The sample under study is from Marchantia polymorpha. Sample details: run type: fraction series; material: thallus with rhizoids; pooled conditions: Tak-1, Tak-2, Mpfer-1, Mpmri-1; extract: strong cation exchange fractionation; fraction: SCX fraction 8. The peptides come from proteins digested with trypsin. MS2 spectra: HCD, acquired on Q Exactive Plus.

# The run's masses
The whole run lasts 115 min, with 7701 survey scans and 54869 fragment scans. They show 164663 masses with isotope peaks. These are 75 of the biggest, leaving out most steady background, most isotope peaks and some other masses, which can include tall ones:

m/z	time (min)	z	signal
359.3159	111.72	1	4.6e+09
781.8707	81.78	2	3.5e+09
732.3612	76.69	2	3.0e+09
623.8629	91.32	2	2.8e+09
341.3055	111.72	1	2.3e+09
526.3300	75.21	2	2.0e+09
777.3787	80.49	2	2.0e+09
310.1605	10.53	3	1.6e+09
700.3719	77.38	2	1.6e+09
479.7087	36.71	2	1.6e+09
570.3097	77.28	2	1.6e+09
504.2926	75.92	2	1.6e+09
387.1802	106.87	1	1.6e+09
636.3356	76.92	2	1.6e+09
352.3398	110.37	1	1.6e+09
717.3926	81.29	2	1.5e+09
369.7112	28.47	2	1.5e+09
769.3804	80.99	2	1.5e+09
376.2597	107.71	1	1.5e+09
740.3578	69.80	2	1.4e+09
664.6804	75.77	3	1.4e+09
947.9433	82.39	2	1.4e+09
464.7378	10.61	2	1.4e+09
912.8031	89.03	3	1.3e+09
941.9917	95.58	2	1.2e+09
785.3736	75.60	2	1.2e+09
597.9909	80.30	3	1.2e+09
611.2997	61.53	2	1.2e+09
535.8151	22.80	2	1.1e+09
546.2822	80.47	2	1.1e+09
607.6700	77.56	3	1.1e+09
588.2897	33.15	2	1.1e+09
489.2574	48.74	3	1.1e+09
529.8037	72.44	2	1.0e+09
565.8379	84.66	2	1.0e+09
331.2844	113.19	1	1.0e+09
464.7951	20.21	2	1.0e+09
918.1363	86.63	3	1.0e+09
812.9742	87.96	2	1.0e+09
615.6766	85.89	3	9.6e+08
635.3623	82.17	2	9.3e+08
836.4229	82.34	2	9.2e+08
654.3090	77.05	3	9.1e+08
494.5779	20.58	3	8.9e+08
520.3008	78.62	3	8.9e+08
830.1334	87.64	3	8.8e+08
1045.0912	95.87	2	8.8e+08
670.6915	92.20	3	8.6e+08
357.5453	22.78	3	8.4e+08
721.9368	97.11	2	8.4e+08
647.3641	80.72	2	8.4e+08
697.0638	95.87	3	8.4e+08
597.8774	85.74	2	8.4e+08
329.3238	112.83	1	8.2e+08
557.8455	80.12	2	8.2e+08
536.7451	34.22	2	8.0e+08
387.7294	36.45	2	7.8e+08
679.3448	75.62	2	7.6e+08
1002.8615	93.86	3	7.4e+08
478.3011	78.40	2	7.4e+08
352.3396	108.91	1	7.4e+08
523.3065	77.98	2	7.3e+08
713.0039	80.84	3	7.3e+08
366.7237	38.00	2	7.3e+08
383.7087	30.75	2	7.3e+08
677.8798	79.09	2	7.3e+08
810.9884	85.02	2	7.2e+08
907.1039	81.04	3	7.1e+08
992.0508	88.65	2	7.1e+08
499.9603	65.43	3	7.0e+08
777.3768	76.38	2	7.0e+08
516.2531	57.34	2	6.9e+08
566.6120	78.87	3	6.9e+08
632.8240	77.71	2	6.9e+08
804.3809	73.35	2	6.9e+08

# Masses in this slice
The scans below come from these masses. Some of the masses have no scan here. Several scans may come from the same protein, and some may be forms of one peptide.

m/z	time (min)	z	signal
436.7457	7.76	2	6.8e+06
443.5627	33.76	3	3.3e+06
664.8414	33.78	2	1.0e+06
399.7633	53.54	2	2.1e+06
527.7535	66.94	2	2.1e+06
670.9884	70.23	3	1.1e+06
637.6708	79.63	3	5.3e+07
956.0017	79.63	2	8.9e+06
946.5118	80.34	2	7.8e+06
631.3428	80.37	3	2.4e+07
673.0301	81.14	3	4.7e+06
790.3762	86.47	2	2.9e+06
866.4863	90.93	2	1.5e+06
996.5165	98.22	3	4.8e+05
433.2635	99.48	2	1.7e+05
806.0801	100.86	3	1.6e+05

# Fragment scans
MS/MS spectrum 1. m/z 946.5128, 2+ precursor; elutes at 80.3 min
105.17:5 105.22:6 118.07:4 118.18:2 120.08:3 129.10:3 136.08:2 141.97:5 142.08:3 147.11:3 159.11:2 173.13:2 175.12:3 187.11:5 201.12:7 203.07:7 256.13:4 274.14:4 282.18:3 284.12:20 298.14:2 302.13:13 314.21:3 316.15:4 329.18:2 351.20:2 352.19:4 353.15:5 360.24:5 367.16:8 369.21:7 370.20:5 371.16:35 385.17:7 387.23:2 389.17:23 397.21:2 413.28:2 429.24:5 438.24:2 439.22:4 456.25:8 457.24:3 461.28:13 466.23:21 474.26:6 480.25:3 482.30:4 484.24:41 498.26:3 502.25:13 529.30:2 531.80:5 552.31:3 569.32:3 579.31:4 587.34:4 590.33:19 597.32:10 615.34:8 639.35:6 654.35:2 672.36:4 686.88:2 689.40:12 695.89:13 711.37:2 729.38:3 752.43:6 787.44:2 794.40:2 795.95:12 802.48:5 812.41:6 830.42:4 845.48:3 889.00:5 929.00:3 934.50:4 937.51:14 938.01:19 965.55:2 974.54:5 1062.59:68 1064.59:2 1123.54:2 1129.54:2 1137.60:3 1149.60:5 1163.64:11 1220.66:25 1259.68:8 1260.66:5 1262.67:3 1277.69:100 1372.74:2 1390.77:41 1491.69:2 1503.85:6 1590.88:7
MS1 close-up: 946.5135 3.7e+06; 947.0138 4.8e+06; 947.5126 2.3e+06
Identified fragments: 147.11 = y(1)+ +K; 360.24 = y(3)+ +GR; 461.28 = y(4)+ +T; 590.33 = y(5)+ +E; 689.40 = y(6)+ +V; 802.48 = y(7)+ +L; 965.55 = y(8)+ +Y; 1062.59 = y(9)+ +P; 531.80 = y(9)++; 1163.64 = y(10)+ +T; 1220.66 = y(11)+ +G; 1277.69 = y(12)+ +G; 639.35 = y(12)++; 1390.77 = y(13)+ +L; 695.89 = y(13)++; 1503.85 = y(14)+ +L; 752.43 = y(14)++; 1590.88 = y(15)+ +S; 795.95 = y(15)++; 845.48 = y(16)++ +V; 889.00 = y(17)++ +S; 203.07 = b(2)+ +DS; 302.13 = b(3)+ +V; 389.17 = b(4)+ +S; 502.25 = b(5)+ +L; 615.34 = b(6)+ +L; 672.36 = b(7)+ +G; 729.38 = b(8)+ +G; 830.42 = b(9)+ +T; 129.10 = y(1)-H2O+; 1259.68 = y(12)-H2O+; 1260.66 = y(12)-NH3+; 686.88 = y(13)-H2O++; 787.44 = y(15)-NH3++; 284.12 = b(3)-H2O+; 371.16 = b(4)-H2O+; 484.24 = b(5)-H2O+; 597.32 = b(6)-H2O+; 654.35 = b(7)-H2O+; 711.37 = b(8)-H2O+; 812.41 = b(9)-H2O+; 274.14 = a(3)+; 474.26 = a(5)+; 937.51 = precursor-H2O++; 938.01 = precursor-NH3++; 159.11 = int. SV-CO; 173.13 = int. SL-CO; 187.11 = int. SV; 201.12 = int. SL; 256.13 = int. GTP; 314.21 = int. SLL; 329.18 = int. LGGT; 387.23 = int. SVSL; 413.28 = int. VSLL; 136.08 = imm. Y
Shortlist: {"DSVSLLGGTPYLVETGRK": "99%"}
Protein: Peroxidase (AXG93_4510s1230, A0A176WDZ9)

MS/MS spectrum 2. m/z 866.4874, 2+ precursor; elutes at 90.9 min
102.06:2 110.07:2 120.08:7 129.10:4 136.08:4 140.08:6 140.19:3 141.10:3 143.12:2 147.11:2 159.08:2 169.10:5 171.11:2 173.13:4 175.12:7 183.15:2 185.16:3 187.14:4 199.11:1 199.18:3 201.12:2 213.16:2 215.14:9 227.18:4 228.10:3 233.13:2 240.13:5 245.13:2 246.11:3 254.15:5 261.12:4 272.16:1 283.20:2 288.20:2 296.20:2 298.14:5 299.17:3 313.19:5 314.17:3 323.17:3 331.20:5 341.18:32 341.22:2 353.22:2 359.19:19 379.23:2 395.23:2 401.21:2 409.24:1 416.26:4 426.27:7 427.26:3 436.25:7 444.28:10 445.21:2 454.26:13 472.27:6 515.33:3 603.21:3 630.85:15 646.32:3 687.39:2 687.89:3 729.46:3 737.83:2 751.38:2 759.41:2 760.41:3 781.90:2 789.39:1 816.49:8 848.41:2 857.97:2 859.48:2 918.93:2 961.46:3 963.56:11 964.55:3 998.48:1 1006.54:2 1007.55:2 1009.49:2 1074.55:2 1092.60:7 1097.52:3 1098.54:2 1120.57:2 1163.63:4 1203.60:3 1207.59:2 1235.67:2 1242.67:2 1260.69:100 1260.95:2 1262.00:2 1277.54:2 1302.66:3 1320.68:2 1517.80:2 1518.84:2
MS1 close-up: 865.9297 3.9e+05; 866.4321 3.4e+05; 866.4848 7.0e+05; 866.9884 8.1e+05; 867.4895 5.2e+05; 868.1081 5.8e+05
Identified fragments: 175.12 = y(1)+ +R; 288.20 = y(2)+ +I; 416.26 = y(3)+ +Q; 515.33 = y(4)+ +V; 729.46 = y(6)+ +TL; 816.49 = y(7)+ +S; 963.56 = y(8)+ +F; 1092.60 = y(9)+ +E; 1163.63 = y(10)+ +A; 1260.69 = y(11)+ +P; 630.85 = y(11)++; 687.39 = y(12)++ +I; 215.14 = b(2)+ +LT; 272.16 = b(3)+ +G; 359.19 = b(4)+ +S; 472.27 = b(5)+ +I; 1242.67 = y(11)-H2O+; 254.15 = b(3)-H2O+; 341.18 = b(4)-H2O+; 454.26 = b(5)-H2O+; 187.14 = a(2)+; 331.20 = a(4)+; 444.28 = a(5)+; 857.97 = precursor-NH3++; 141.10 = int. PA-CO; 159.08 = int. TG; 169.10 = int. PA; 173.13 = int. SI-CO; 185.16 = int. LV-CO; 201.12 = int. SI; 213.16 = int. LV; 228.10 = int. TGS-H2O; 246.11 = int. TGS; 298.14 = int. PAE; 102.06 = imm. E; 120.08 = imm. F; 687.89 = y(12)++ isotope
Shortlist: {"LTGSIPAEFSTLVQIR": "99%"}
Protein: Protein kinase domain-containing protein (AXG93_3472s1030, A0A176WMU2)

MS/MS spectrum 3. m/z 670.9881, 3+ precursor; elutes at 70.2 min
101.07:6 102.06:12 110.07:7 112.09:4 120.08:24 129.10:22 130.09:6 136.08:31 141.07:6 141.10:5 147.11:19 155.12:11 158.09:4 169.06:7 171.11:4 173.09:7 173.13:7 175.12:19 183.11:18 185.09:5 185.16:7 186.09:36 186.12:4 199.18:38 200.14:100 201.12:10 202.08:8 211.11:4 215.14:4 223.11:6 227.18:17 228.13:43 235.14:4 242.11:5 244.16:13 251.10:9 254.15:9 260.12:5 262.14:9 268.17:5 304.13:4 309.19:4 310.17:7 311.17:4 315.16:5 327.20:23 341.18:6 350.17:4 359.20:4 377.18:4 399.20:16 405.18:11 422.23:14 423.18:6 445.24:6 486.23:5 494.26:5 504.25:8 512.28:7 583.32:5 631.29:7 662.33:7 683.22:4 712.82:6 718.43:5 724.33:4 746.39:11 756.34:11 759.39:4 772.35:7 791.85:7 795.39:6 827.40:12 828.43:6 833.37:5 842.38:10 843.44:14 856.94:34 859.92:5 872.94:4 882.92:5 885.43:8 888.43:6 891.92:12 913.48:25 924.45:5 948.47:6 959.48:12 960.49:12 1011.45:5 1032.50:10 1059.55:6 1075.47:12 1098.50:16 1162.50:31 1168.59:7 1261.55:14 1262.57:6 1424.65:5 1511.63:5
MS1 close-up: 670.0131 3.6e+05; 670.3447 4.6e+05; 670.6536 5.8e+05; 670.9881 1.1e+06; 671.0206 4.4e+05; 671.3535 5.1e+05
Identified fragments: 147.11 = y(1)+ +K; 262.14 = y(2)+ +D; 399.20 = y(3)+ +H; 512.28 = y(4)+ +L; 583.32 = y(5)+ +A; 1075.47 = y(9)+; 1162.50 = y(10)+ +S; 631.29 = y(11)++ +V; 712.82 = y(12)++ +Y; 756.34 = y(13)++ +S; 791.85 = y(14)++ +A; 842.38 = y(15)++ +T; 228.13 = b(2)+ +NL; 327.20 = b(3)+ +V; 129.10 = y(1)-H2O+; 130.09 = y(1)-NH3+; 1098.50 = y(10)-CH4SO+; 724.33 = y(13)-CH4SO++; 833.37 = y(15)-H2O++; 211.11 = b(2)-NH3+; 309.19 = b(3)-H2O+; 310.17 = b(3)-NH3+; 200.14 = a(2)+; 242.11 = int. TAS-H2O; 260.12 = int. TAS; 350.17 = int. SYV; 423.18 = int. TASY; 102.06 = imm. E; 110.07 = imm. H; 136.08 = imm. Y
Shortlist: {"NLVTASYVSSEM(ox)EALHDK via the M+1 peak": "99%"}
Protein: Uncharacterized protein (AXG93_3524s1170, A0A176WU26)

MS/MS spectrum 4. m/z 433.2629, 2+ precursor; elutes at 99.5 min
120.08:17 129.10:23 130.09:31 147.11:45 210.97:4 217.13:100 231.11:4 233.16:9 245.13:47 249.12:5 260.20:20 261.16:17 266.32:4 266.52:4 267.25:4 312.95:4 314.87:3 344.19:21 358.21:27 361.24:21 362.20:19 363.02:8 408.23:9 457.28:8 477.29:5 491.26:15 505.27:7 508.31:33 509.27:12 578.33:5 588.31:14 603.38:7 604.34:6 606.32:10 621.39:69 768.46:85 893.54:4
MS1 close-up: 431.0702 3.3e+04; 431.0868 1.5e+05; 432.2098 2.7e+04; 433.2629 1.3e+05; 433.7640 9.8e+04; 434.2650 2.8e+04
Identified fragments: 147.11 = y(1)+ +K; 260.20 = y(2)+ +L; 361.24 = y(3)+ +T; 508.31 = y(4)+ +F; 358.21 = b(4)+; 505.27 = b(5)+ +F; 606.32 = b(6)+ +T; 129.10 = y(1)-H2O+; 130.09 = y(1)-NH3+; 588.31 = b(6)-H2O+; 578.33 = a(6)+; 344.19 = int. FTL-H2O; 362.20 = int. FTL; 120.08 = imm. F
Shortlist: {"SAKAFTLK": "55%"}
Protein: a variant or close relative of Protein kinase domain-containing protein (AXG93_3472s1030, A0A176WMU2), if the peptide is right

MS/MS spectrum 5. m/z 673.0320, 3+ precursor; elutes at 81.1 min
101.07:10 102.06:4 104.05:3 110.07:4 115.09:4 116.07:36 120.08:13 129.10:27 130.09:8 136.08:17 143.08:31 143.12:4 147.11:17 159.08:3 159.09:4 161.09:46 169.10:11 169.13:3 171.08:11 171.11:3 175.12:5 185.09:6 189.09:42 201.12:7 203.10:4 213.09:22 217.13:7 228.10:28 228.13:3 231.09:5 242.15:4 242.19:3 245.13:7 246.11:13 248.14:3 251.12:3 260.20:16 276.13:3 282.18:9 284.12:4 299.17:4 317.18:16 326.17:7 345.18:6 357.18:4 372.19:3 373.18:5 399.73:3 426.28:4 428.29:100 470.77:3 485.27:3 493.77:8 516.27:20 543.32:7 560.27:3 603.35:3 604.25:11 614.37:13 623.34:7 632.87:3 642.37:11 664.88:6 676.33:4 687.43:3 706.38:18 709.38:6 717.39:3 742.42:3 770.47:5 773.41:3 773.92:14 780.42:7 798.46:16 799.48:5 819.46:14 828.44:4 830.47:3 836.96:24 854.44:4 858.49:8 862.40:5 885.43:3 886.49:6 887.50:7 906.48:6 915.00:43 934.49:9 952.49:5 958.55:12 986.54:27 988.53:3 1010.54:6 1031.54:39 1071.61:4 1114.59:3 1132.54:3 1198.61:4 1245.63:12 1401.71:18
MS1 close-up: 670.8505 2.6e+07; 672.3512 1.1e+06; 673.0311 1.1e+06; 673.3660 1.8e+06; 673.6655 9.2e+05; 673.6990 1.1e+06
Identified fragments: 147.11 = y(1)+ +K; 260.20 = y(2)+ +L; 428.29 = y(4)+ +PA; 543.32 = y(5)+ +D; 706.38 = y(6)+ +Y; 819.46 = y(7)+ +I; 934.49 = y(8)+ +D; 1031.54 = y(9)+ +P; 516.27 = y(9)++; 780.42 = y(13)++; 836.96 = y(14)++ +L; 886.49 = y(15)++ +V; 915.00 = y(16)++ +G; 189.09 = b(2)+ +ST; 246.11 = b(3)+ +G; 345.18 = b(4)+ +V; 614.37 = b(6)+ +LR; 858.49 = b(8)+ +PF; 986.54 = b(9)+ +Q; 493.77 = b(9)++; 1198.61 = b(11)+ +PD; 129.10 = y(1)-H2O+; 130.09 = y(1)-NH3+; 242.19 = y(2)-H2O+; 828.44 = y(14)-NH3++; 906.48 = y(16)-NH3++; 171.08 = b(2)-H2O+; 228.10 = b(3)-H2O+; 299.17 = b(6)-NH3++; 161.09 = a(2)+; 317.18 = a(4)+; 958.55 = a(9)+; 159.08 = int. TG; 169.10 = int. PA; 185.09 = int. PD-CO; 213.09 = int. PD; 217.13 = int. PF-CO; 245.13 = int. PF; 248.14 = int. FQ-CO; 276.13 = int. FQ; 282.18 = int. PAL; 284.12 = int. DPA; 326.17 = int. PDI; 373.18 = int. PFQ; 426.28 = int. GVLR; 101.07 = imm. Q; 120.08 = imm. F; 136.08 = imm. Y
Shortlist: {"STGVLRPFQPDIYDPALK": "99%"}
Protein: Uncharacterized protein (AXG93_3524s1170, A0A176WU26)

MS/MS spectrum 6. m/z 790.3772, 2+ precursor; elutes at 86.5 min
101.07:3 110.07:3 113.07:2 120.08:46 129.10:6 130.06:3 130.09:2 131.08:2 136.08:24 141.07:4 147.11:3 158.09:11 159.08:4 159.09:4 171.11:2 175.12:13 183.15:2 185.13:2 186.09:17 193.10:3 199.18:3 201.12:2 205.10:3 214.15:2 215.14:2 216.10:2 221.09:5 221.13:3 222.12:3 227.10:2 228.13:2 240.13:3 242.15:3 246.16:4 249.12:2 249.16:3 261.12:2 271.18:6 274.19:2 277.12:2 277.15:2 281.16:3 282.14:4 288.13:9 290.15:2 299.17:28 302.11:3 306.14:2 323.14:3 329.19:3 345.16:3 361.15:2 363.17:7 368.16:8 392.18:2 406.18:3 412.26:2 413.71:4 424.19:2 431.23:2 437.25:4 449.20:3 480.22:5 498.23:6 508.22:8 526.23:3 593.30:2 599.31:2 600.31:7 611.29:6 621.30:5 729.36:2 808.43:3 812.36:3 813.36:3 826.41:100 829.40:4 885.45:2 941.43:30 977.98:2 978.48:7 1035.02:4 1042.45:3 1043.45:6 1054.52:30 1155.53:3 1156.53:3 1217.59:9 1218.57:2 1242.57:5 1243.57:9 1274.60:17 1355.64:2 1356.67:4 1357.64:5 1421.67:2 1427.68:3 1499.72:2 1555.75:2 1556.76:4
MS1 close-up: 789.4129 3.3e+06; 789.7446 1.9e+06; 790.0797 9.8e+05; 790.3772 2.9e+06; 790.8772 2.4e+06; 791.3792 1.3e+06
Identified fragments: 175.12 = y(1)+ +R; 274.19 = y(2)+ +V; 437.25 = y(3)+ +Y; 600.31 = y(4)+ +Y; 729.36 = y(5)+ +E; 826.41 = y(6)+ +P; 413.71 = y(6)++; 941.43 = y(7)+ +D; 1054.52 = y(8)+ +L; 1217.59 = y(9)+ +Y; 1274.60 = y(10)+ +G; 1421.67 = y(11)+ +F; 159.08 = b(2)+ +GT; 306.14 = b(3)+ +F; 363.17 = b(4)+ +G; 526.23 = b(5)+ +Y; 158.09 = y(1)-NH3+; 141.07 = b(2)-H2O+; 288.13 = b(3)-H2O+; 345.16 = b(4)-H2O+; 508.22 = b(5)-H2O+; 621.30 = b(6)-H2O+; 131.08 = a(2)+; 498.23 = a(5)+; 193.10 = int. GY-CO; 205.10 = int. FG; 221.09 = int. GY; 221.13 = int. TF-CO; 227.10 = int. PE; 249.12 = int. TF; 249.16 = int. YL-CO; 277.15 = int. YL; 368.16 = int. FGY; 392.18 = int. YLD; 449.20 = int. GYLD; 120.08 = imm. F; 136.08 = imm. Y
Shortlist: {"GTFGYLDPEYYVR": "99%"}
Protein: Protein kinase domain-containing protein (AXG93_3472s1030, A0A176WMU2)

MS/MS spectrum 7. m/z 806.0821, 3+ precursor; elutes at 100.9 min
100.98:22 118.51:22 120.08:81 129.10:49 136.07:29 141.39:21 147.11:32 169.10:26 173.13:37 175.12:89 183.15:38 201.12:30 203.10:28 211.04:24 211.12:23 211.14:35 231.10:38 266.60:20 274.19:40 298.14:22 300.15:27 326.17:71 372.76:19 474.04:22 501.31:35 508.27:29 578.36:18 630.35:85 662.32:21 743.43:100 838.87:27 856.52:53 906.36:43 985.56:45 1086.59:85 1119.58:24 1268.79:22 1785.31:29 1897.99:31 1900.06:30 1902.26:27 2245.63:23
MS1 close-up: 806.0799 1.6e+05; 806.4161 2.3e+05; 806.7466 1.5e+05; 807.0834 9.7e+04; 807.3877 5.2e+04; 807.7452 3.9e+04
Identified fragments: 175.12 = y(1)+ +R; 274.19 = y(2)+ +V; 501.31 = y(4)+ +NL; 630.35 = y(5)+ +E; 743.43 = y(6)+ +L; 856.52 = y(7)+ +L; 985.56 = y(8)+ +E; 1086.59 = y(9)+ +T; 231.10 = b(2)+ +TE; 906.36 = b(8)+; 203.10 = a(2)+; 169.10 = int. AP; 173.13 = int. VT-CO; 183.15 = int. PL-CO; 201.12 = int. VT; 211.14 = int. PL; 326.17 = int. PLD; 120.08 = imm. F
Shortlist: {"TEFENDVAPLDVTELLENLVR": "90%"}
Protein: Digalactosyldiacylglycerol synthase (AXG93_2381s1130, A0A176VP34)

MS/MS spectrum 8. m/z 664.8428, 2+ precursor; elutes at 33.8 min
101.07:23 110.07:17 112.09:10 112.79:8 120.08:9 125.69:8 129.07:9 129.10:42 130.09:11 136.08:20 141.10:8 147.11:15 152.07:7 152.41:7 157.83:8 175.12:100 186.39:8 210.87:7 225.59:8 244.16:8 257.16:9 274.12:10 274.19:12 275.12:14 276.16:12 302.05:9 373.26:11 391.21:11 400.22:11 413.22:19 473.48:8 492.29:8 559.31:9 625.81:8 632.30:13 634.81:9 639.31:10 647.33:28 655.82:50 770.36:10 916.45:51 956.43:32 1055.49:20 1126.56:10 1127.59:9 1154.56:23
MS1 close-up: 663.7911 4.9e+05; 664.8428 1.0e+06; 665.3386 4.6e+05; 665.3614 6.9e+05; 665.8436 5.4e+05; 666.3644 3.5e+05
Identified fragments: 175.12 = y(1)+ +R; 274.19 = y(2)+ +V; 373.26 = y(3)+ +V; 559.31 = y(5)+ +GE; 916.45 = y(8)+ +PEM; 129.07 = b(2)+ +GA; 413.22 = b(4)+ +QR; 639.31 = b(6)+ +PE; 770.36 = b(7)+ +M; 956.43 = b(9)+ +GE; 1055.49 = b(10)+ +V; 1154.56 = b(11)+ +V; 257.16 = y(2)-NH3+; 101.07 = a(2)+; 1126.56 = a(11)+; 112.09 = imm. R-NH3
Shortlist: {"GAQRPEMGEVVR": "99%"}
Protein: Protein kinase domain-containing protein (AXG93_3472s1030, A0A176WMU2)

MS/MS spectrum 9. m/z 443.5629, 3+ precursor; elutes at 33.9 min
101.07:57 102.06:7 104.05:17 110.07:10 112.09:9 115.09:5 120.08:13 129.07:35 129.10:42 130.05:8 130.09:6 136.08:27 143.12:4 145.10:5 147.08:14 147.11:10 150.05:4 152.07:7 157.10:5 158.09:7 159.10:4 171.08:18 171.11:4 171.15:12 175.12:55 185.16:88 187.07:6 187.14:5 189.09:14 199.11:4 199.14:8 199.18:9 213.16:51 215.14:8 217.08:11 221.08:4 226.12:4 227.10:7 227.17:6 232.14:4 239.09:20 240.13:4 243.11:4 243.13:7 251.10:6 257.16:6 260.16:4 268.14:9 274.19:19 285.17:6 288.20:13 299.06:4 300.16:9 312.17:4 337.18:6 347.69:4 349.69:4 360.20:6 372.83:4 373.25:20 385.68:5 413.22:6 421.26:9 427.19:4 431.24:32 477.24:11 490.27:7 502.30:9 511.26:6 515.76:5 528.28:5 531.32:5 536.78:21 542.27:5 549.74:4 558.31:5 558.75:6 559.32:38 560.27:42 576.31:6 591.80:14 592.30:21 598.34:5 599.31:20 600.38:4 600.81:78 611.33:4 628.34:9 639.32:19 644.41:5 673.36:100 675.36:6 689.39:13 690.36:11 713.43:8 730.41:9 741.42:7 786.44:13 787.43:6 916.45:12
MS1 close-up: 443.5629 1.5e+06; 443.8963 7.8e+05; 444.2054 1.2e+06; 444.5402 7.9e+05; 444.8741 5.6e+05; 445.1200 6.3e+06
Same neutral mass as scan 8, in a different charge state and at about the same time. The peaks in common include scan 8's b(2)+, b(4)+, b(6)+, y(1)+, y(2)+, y(3)+, y(5)+ and y(8)+.
Identified fragments: 175.12 = y(1)+ +R; 274.19 = y(2)+ +V; 373.25 = y(3)+ +V; 502.30 = y(4)+ +E; 559.32 = y(5)+ +G; 690.36 = y(6)+ +M; 916.45 = y(8)+ +PE; 536.78 = y(9)++ +R; 600.81 = y(10)++ +Q; 129.07 = b(2)+ +GA; 413.22 = b(4)+ +QR; 639.32 = b(6)+ +PE; 385.68 = b(7)++ +M; 158.09 = y(1)-NH3+; 257.16 = y(2)-NH3+; 591.80 = y(10)-H2O++; 592.30 = y(10)-NH3++; 101.07 = a(2)+; 611.33 = a(6)+; 511.26 = int. QRPE; 102.06 = imm. E; 104.05 = imm. M; 112.09 = imm. R-NH3
Shortlist: {"GAQRPEMGEVVR": "99%"}
Protein: Protein kinase domain-containing protein (AXG93_3472s1030, A0A176WMU2)

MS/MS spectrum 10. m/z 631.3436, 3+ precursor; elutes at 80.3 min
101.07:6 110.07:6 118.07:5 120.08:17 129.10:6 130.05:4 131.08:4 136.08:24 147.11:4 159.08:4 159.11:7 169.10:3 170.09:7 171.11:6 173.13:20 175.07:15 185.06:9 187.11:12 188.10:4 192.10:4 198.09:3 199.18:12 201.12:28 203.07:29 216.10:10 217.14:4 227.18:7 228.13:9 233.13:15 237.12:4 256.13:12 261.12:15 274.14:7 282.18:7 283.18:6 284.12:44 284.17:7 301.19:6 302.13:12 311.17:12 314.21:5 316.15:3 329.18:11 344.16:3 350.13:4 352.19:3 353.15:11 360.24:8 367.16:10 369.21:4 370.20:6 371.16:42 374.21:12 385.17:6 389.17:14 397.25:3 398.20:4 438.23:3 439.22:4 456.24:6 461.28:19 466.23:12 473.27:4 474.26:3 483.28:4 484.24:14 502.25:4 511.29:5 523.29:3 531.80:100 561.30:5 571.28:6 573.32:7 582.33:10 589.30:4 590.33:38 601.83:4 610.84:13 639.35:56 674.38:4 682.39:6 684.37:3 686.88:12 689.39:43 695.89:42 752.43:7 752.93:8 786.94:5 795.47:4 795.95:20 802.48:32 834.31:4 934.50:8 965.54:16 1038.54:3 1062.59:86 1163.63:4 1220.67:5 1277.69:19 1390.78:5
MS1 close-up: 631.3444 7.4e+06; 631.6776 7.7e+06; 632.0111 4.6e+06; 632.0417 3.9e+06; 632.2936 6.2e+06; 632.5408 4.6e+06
The same neutral mass as scan 1, at another charge and at about the same time. Shared peaks include scan 1's y(9)++, y(11)+, y(12)+, y(12)++, y(13)+, y(13)++, y(14)++ and y(15)++.
Identified fragments: 147.11 = y(1)+ +K; 360.24 = y(3)+ +GR; 461.28 = y(4)+ +T; 590.33 = y(5)+ +E; 689.39 = y(6)+ +V; 802.48 = y(7)+ +L; 965.54 = y(8)+ +Y; 483.28 = y(8)++; 1062.59 = y(9)+ +P; 531.80 = y(9)++; 582.33 = y(10)++ +T; 1220.67 = y(11)+ +G; 610.84 = y(11)++; 1277.69 = y(12)+ +G; 639.35 = y(12)++; 1390.78 = y(13)+ +L; 695.89 = y(13)++; 752.43 = y(14)++ +L; 795.95 = y(15)++ +S; 203.07 = b(2)+ +DS; 302.13 = b(3)+ +V; 389.17 = b(4)+ +S; 502.25 = b(5)+ +L; 129.10 = y(1)-H2O+; 523.29 = y(9)-NH3++; 573.32 = y(10)-H2O++; 601.83 = y(11)-H2O++; 686.88 = y(13)-H2O++; 786.94 = y(15)-H2O++; 185.06 = b(2)-H2O+; 284.12 = b(3)-H2O+; 371.16 = b(4)-H2O+; 484.24 = b(5)-H2O+; 175.07 = a(2)+; 274.14 = a(3)+; 474.26 = a(5)+; 131.08 = int. GT-CO; 159.08 = int. GT; 159.11 = int. SV-CO; 169.10 = int. SV-H2O; 171.11 = int. LG; 173.13 = int. SL-CO; 187.11 = int. SV; 198.09 = int. GGT-H2O; 199.18 = int. LL-CO; 201.12 = int. SL; 216.10 = int. GGT; 227.18 = int. LL; 228.13 = int. LGG; 233.13 = int. PY-CO; 256.13 = int. GTP; 261.12 = int. PY; 314.21 = int. SLL; 329.18 = int. LGGT; 374.21 = int. PYL; 473.27 = int. PYLV; 136.08 = imm. Y; 752.93 = y(14)++ isotope
Shortlist: {"DSVSLLGGTPYLVETGRK": "99%"}
Protein: Peroxidase (AXG93_4510s1230, A0A176WDZ9)

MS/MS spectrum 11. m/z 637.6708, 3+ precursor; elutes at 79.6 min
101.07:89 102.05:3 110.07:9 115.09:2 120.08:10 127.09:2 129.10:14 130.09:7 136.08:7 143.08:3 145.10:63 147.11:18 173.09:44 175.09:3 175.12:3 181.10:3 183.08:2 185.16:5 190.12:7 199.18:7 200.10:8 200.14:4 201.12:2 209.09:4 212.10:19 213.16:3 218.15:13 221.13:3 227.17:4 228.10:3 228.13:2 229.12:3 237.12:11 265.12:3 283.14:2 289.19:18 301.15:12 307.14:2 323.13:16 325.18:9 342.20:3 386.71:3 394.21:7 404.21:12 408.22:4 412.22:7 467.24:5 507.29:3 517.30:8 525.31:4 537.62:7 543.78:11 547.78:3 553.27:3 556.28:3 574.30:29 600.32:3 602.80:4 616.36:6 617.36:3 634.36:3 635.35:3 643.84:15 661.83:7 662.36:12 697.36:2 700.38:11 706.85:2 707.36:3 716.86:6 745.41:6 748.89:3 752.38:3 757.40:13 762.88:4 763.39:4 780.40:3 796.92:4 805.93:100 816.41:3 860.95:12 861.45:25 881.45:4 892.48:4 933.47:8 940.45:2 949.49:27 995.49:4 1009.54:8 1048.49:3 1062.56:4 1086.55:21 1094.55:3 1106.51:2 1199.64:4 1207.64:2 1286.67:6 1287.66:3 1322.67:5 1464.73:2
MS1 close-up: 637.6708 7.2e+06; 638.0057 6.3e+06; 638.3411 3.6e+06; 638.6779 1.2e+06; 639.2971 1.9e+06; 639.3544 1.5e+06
Identified fragments: 147.11 = y(1)+ +K; 218.15 = y(2)+ +A; 289.19 = y(3)+ +A; 145.10 = y(3)++; 404.21 = y(4)+ +D; 517.30 = y(5)+ +I; 616.36 = y(6)+ +V; 745.41 = y(7)+ +E; 892.48 = y(8)+ +F; 949.49 = y(9)+ +G; 1086.55 = y(10)+ +H; 543.78 = y(10)++; 1199.64 = y(11)+ +L; 600.32 = y(11)++; 1286.67 = y(12)+ +S; 643.84 = y(12)++; 700.38 = y(13)++ +L; 757.40 = y(14)++ +N; 805.93 = y(15)++ +P; 537.62 = y(15)+++; 173.09 = b(2)+ +TA; 301.15 = b(3)+ +Q; 129.10 = y(1)-H2O+; 130.09 = y(1)-NH3+; 200.14 = y(2)-H2O+; 201.12 = y(2)-NH3+; 748.89 = y(14)-NH3++; 796.92 = y(15)-H2O++; 860.95 = y(16)-H2O++; 861.45 = y(16)-NH3++; 283.14 = b(3)-H2O+; 115.09 = int. AA-CO; 143.08 = int. AA; 185.16 = int. VI-CO; 200.10 = int. AQ; 212.10 = int. PN; 213.16 = int. VI; 228.13 = int. NL; 229.12 = int. EV; 325.18 = int. PNL; 342.20 = int. EVI; 412.22 = int. PNLS; 662.36 = int. PNLSLH; 101.07 = imm. Q; 102.05 = imm. E; 110.07 = imm. H; 120.08 = imm. F
Shortlist: {"TAQPNLSLHGFEVIDAAK": "99%"}
Protein: Peroxidase (AXG93_4510s1230, A0A176WDZ9)

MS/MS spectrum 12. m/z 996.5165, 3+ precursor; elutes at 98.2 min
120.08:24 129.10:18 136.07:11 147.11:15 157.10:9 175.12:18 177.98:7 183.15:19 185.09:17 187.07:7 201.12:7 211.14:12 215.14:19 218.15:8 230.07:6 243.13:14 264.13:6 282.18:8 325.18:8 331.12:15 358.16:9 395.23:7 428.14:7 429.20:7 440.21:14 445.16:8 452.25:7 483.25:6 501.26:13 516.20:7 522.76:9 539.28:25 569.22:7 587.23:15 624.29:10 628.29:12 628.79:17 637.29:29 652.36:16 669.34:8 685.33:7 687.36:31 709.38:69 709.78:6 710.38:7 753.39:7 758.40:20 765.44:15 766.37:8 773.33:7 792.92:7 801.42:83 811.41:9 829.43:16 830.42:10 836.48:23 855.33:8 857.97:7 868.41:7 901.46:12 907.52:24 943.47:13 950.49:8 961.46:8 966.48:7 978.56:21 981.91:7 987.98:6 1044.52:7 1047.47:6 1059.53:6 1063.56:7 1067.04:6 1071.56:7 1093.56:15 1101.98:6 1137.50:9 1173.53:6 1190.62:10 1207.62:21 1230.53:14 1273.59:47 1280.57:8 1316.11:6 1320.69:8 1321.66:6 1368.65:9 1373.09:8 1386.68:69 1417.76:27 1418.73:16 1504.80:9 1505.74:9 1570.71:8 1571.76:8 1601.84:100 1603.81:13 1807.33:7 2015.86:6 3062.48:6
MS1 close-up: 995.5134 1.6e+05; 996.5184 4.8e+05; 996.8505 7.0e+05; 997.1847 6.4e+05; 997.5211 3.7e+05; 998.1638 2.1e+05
Identified fragments: 147.11 = y(1)+ +K; 218.15 = y(2)+ +A; 452.25 = y(4)+ +SF; 539.28 = y(5)+ +S; 652.36 = y(6)+ +I; 765.44 = y(7)+ +L; 836.48 = y(8)+ +A; 907.52 = y(9)+ +A; 978.56 = y(10)+ +A; 1207.62 = y(12)+ +ND; 1320.69 = y(13)+ +L; 1417.76 = y(14)+ +P; 709.38 = y(14)++; 1504.80 = y(15)+ +S; 1601.84 = y(16)+ +P; 801.42 = y(16)++; 857.97 = y(17)++ +I; 501.26 = b(5)+; 687.36 = b(7)+ +SV; 758.40 = b(8)+ +A; 829.43 = b(9)+ +A; 943.47 = b(10)+ +N; 1044.52 = b(11)+ +T; 522.76 = b(11)++; 1273.59 = b(13)+ +ND; 637.29 = b(13)++; 1386.68 = b(14)+ +I; 129.10 = y(1)-H2O+; 201.12 = y(2)-NH3+; 792.92 = y(16)-NH3++; 483.25 = b(5)-H2O+; 811.41 = b(9)-H2O+; 628.29 = b(13)-H2O++; 628.79 = b(13)-NH3++; 1368.65 = b(14)-H2O+; 685.33 = b(14)-NH3++; 157.10 = int. PS-CO; 183.15 = int. IP-CO; 185.09 = int. PS; 187.07 = int. DA; 211.14 = int. IP; 230.07 = int. ND; 325.18 = int. PLN; 331.12 = int. TND; 395.23 = int. IPSP; 440.21 = int. NDIP; 445.16 = int. NTND; 624.29 = int. PSPLND; 120.08 = imm. F
Shortlist: {"KDGTVSVAANTNDIPSPLNDAAALISSFAK": "99%"}
Protein: Peroxidase (AXG93_4510s1230, A0A176WDZ9)

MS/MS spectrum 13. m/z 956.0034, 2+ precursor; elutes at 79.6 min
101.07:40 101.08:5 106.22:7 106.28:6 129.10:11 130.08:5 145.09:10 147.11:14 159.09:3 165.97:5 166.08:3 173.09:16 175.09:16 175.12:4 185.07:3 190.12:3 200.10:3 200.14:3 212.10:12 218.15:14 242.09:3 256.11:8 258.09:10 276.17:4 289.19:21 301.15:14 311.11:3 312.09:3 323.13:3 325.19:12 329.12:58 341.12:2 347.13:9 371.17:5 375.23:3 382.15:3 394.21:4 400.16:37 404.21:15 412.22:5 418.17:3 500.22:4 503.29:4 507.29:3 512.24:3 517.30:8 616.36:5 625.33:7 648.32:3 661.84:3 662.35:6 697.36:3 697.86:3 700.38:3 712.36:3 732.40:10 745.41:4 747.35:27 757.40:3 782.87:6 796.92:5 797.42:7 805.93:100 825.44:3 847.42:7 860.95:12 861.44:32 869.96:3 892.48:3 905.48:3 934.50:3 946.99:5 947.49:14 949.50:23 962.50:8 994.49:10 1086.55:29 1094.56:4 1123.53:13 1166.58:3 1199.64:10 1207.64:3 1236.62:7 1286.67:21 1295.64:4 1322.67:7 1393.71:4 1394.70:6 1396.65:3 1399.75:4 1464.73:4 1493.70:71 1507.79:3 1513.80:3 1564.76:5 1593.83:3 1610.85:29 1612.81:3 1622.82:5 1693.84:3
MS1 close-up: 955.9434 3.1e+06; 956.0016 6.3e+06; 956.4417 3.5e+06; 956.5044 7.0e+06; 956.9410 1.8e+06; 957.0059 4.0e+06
Same neutral mass as scan 11, in a different charge state and at about the same time. Recurring here: that scan's y(8)+, y(9)+, y(10)+, y(11)+, y(12)+, y(13)++, y(14)++ and y(15)++.
Identified fragments: 147.11 = y(1)+ +K; 218.15 = y(2)+ +A; 289.19 = y(3)+ +A; 404.21 = y(4)+ +D; 517.30 = y(5)+ +I; 616.36 = y(6)+ +V; 745.41 = y(7)+ +E; 892.48 = y(8)+ +F; 949.50 = y(9)+ +G; 1086.55 = y(10)+ +H; 1199.64 = y(11)+ +L; 1286.67 = y(12)+ +S; 1399.75 = y(13)+ +L; 700.38 = y(13)++; 1513.80 = y(14)+ +N; 757.40 = y(14)++; 1610.85 = y(15)+ +P; 805.93 = y(15)++; 869.96 = y(16)++ +Q; 905.48 = y(17)++ +A; 173.09 = b(2)+ +TA; 301.15 = b(3)+ +Q; 512.24 = b(5)+ +PN; 625.33 = b(6)+ +L; 712.36 = b(7)+ +S; 825.44 = b(8)+ +L; 962.50 = b(9)+ +H; 1166.58 = b(11)+ +GF; 1295.64 = b(12)+ +E; 648.32 = b(12)++; 1394.70 = b(13)+ +V; 697.86 = b(13)++; 1507.79 = b(14)+ +I; 1622.82 = b(15)+ +D; 1693.84 = b(16)+ +A; 847.42 = b(16)++; 130.08 = y(1)-NH3+; 200.14 = y(2)-H2O+; 1593.83 = y(15)-NH3+; 796.92 = y(15)-H2O++; 797.42 = y(15)-NH3++; 860.95 = y(16)-H2O++; 861.44 = y(16)-NH3++; 145.09 = a(2)+; 934.50 = a(9)+; 946.99 = precursor-H2O++; 947.49 = precursor-NH3++; 200.10 = int. AQ; 212.10 = int. PN; 325.19 = int. PNL; 412.22 = int. PNLS; 101.07 = imm. Q
Shortlist: {"TAQPNLSLHGFEVIDAAK": "99%"}
Protein: Peroxidase (AXG93_4510s1230, A0A176WDZ9)

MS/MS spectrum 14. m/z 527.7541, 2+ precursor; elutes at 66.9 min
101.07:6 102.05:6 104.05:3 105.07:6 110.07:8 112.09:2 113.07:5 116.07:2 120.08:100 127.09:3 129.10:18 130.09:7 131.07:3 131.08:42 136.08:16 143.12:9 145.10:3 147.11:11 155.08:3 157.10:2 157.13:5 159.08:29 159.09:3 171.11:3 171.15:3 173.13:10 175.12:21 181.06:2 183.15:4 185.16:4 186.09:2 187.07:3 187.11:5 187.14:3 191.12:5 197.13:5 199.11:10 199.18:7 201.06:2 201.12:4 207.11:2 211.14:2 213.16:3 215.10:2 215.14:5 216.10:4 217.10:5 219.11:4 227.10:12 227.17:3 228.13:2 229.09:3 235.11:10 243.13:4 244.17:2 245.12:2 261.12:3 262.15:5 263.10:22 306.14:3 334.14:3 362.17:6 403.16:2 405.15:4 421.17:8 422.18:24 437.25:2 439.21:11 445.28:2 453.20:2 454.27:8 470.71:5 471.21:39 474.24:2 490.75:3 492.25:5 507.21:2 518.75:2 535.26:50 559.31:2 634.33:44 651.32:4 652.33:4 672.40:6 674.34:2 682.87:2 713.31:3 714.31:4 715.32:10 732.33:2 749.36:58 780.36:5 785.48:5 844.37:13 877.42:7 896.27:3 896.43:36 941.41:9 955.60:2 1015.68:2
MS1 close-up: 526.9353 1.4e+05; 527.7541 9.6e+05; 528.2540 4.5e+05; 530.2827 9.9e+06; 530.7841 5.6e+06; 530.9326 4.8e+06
Identified fragments: 175.12 = y(1)+ +R; 262.15 = y(2)+ +S; 422.18 = y(3)+ +C(cam); 535.26 = y(4)+ +L; 634.33 = y(5)+ +V; 749.36 = y(6)+ +D; 896.43 = y(7)+ +F; 159.08 = b(2)+ +SA; 306.14 = b(3)+ +F; 421.17 = b(4)+ +D; 245.12 = y(2)-NH3+; 405.15 = y(3)-NH3+; 732.33 = y(6)-NH3+; 403.16 = b(4)-H2O+; 131.08 = a(2)+; 518.75 = precursor-H2O++; 185.16 = int. VL-CO; 187.11 = int. DV-CO; 191.12 = int. AF-CO; 213.16 = int. VL; 215.10 = int. DV; 219.11 = int. AF; 235.11 = int. FD-CO; 263.10 = int. FD; 334.14 = int. AFD; 362.17 = int. FDV; 112.09 = imm. R-NH3; 120.08 = imm. F
Shortlist: {"SAFDVLC(cam)SR": "99%"}
Protein: Uncharacterized protein (AXG93_3524s1170, A0A176WU26)

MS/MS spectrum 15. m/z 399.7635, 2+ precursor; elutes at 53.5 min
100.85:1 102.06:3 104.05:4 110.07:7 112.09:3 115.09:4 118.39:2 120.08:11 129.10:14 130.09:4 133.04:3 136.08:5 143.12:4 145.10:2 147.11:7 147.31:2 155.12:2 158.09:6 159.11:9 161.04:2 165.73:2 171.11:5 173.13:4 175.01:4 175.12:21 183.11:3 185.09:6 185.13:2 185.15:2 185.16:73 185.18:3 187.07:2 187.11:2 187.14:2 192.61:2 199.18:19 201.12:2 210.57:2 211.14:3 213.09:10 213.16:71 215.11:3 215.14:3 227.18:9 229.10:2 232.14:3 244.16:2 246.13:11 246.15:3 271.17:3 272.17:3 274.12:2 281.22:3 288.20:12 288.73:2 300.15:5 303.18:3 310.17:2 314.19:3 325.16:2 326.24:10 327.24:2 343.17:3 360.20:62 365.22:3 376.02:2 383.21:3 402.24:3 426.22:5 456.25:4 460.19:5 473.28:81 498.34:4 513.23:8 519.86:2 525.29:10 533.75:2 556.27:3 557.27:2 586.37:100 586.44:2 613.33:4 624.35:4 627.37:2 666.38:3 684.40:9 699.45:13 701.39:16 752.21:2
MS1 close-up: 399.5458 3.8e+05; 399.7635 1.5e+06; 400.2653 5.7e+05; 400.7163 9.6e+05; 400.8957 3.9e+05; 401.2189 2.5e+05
Identified fragments: 175.12 = y(1)+ +R; 232.14 = y(2)+ +G; 303.18 = y(3)+ +A; 360.20 = y(4)+ +G; 473.28 = y(5)+ +L; 586.37 = y(6)+ +I; 699.45 = y(7)+ +L; 213.16 = b(2)+ +VL; 326.24 = b(3)+ +I; 158.09 = y(1)-NH3+; 215.11 = y(2)-NH3+; 343.17 = y(4)-NH3+; 456.25 = y(5)-NH3+; 185.16 = a(2)+; 143.12 = int. LG-CO; 171.11 = int. LG; 199.18 = int. LI-CO; 227.18 = int. LI; 112.09 = imm. R-NH3
Shortlist: {"VLILGAGR": "99%"}
Protein: Uncharacterized protein (AXG93_3524s1170, A0A176WU26)

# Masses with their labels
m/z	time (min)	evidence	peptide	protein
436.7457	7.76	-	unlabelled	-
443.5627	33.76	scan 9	GAQRPEMGEVVR	Protein kinase domain-containing protein (A0A176WMU2)
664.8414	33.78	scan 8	GAQRPEMGEVVR	Protein kinase domain-containing protein (A0A176WMU2)
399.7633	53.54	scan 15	VLILGAGR	Uncharacterized protein (A0A176WU26)
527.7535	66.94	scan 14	SAFDVLC(cam)SR	Uncharacterized protein (A0A176WU26)
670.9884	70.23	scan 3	NLVTASYVSSEM(ox)EALHDK via the M+1 peak	Uncharacterized protein (A0A176WU26)
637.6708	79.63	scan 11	TAQPNLSLHGFEVIDAAK	Peroxidase (A0A176WDZ9)
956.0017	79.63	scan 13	TAQPNLSLHGFEVIDAAK	Peroxidase (A0A176WDZ9)
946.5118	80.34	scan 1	DSVSLLGGTPYLVETGRK	Peroxidase (A0A176WDZ9)
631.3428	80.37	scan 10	DSVSLLGGTPYLVETGRK	Peroxidase (A0A176WDZ9)
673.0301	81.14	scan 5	STGVLRPFQPDIYDPALK	Uncharacterized protein (A0A176WU26)
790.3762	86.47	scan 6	GTFGYLDPEYYVR	Protein kinase domain-containing protein (A0A176WMU2)
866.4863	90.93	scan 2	LTGSIPAEFSTLVQIR	Protein kinase domain-containing protein (A0A176WMU2)
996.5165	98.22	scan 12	KDGTVSVAANTNDIPSPLNDAAALISSFAK	Peroxidase (A0A176WDZ9)
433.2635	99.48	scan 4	SAKAFTLK (uncertain)	a variant or close relative of Protein kinase domain-containing protein (A0A176WMU2), if the peptide is right
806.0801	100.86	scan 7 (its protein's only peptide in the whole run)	TEFENDVAPLDVTELLENLVR	Digalactosyldiacylglycerol synthase (A0A176VP34) (rests on one peptide)

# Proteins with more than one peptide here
- Scans 1, 10, 11, 12 and 13: 3 peptides of Peroxidase (AXG93_4510s1230, A0A176WDZ9). These scans cover residues 99-116 and 139-185 of its 325 residues.
- Scans 2, 6, 8 and 9: 3 peptides of Protein kinase domain-containing protein (AXG93_3472s1030, A0A176WMU2). These scans cover residues 60-75, 610-622 and 705-716 of its 788 residues. Scan 4 may belong here too.
- Scans 3, 5, 14 and 15: 4 peptides of Uncharacterized protein (AXG93_3524s1170, A0A176WU26). These scans cover residues 634-641, 737-754, 990-998 and 1078-1095 of its 1111 residues.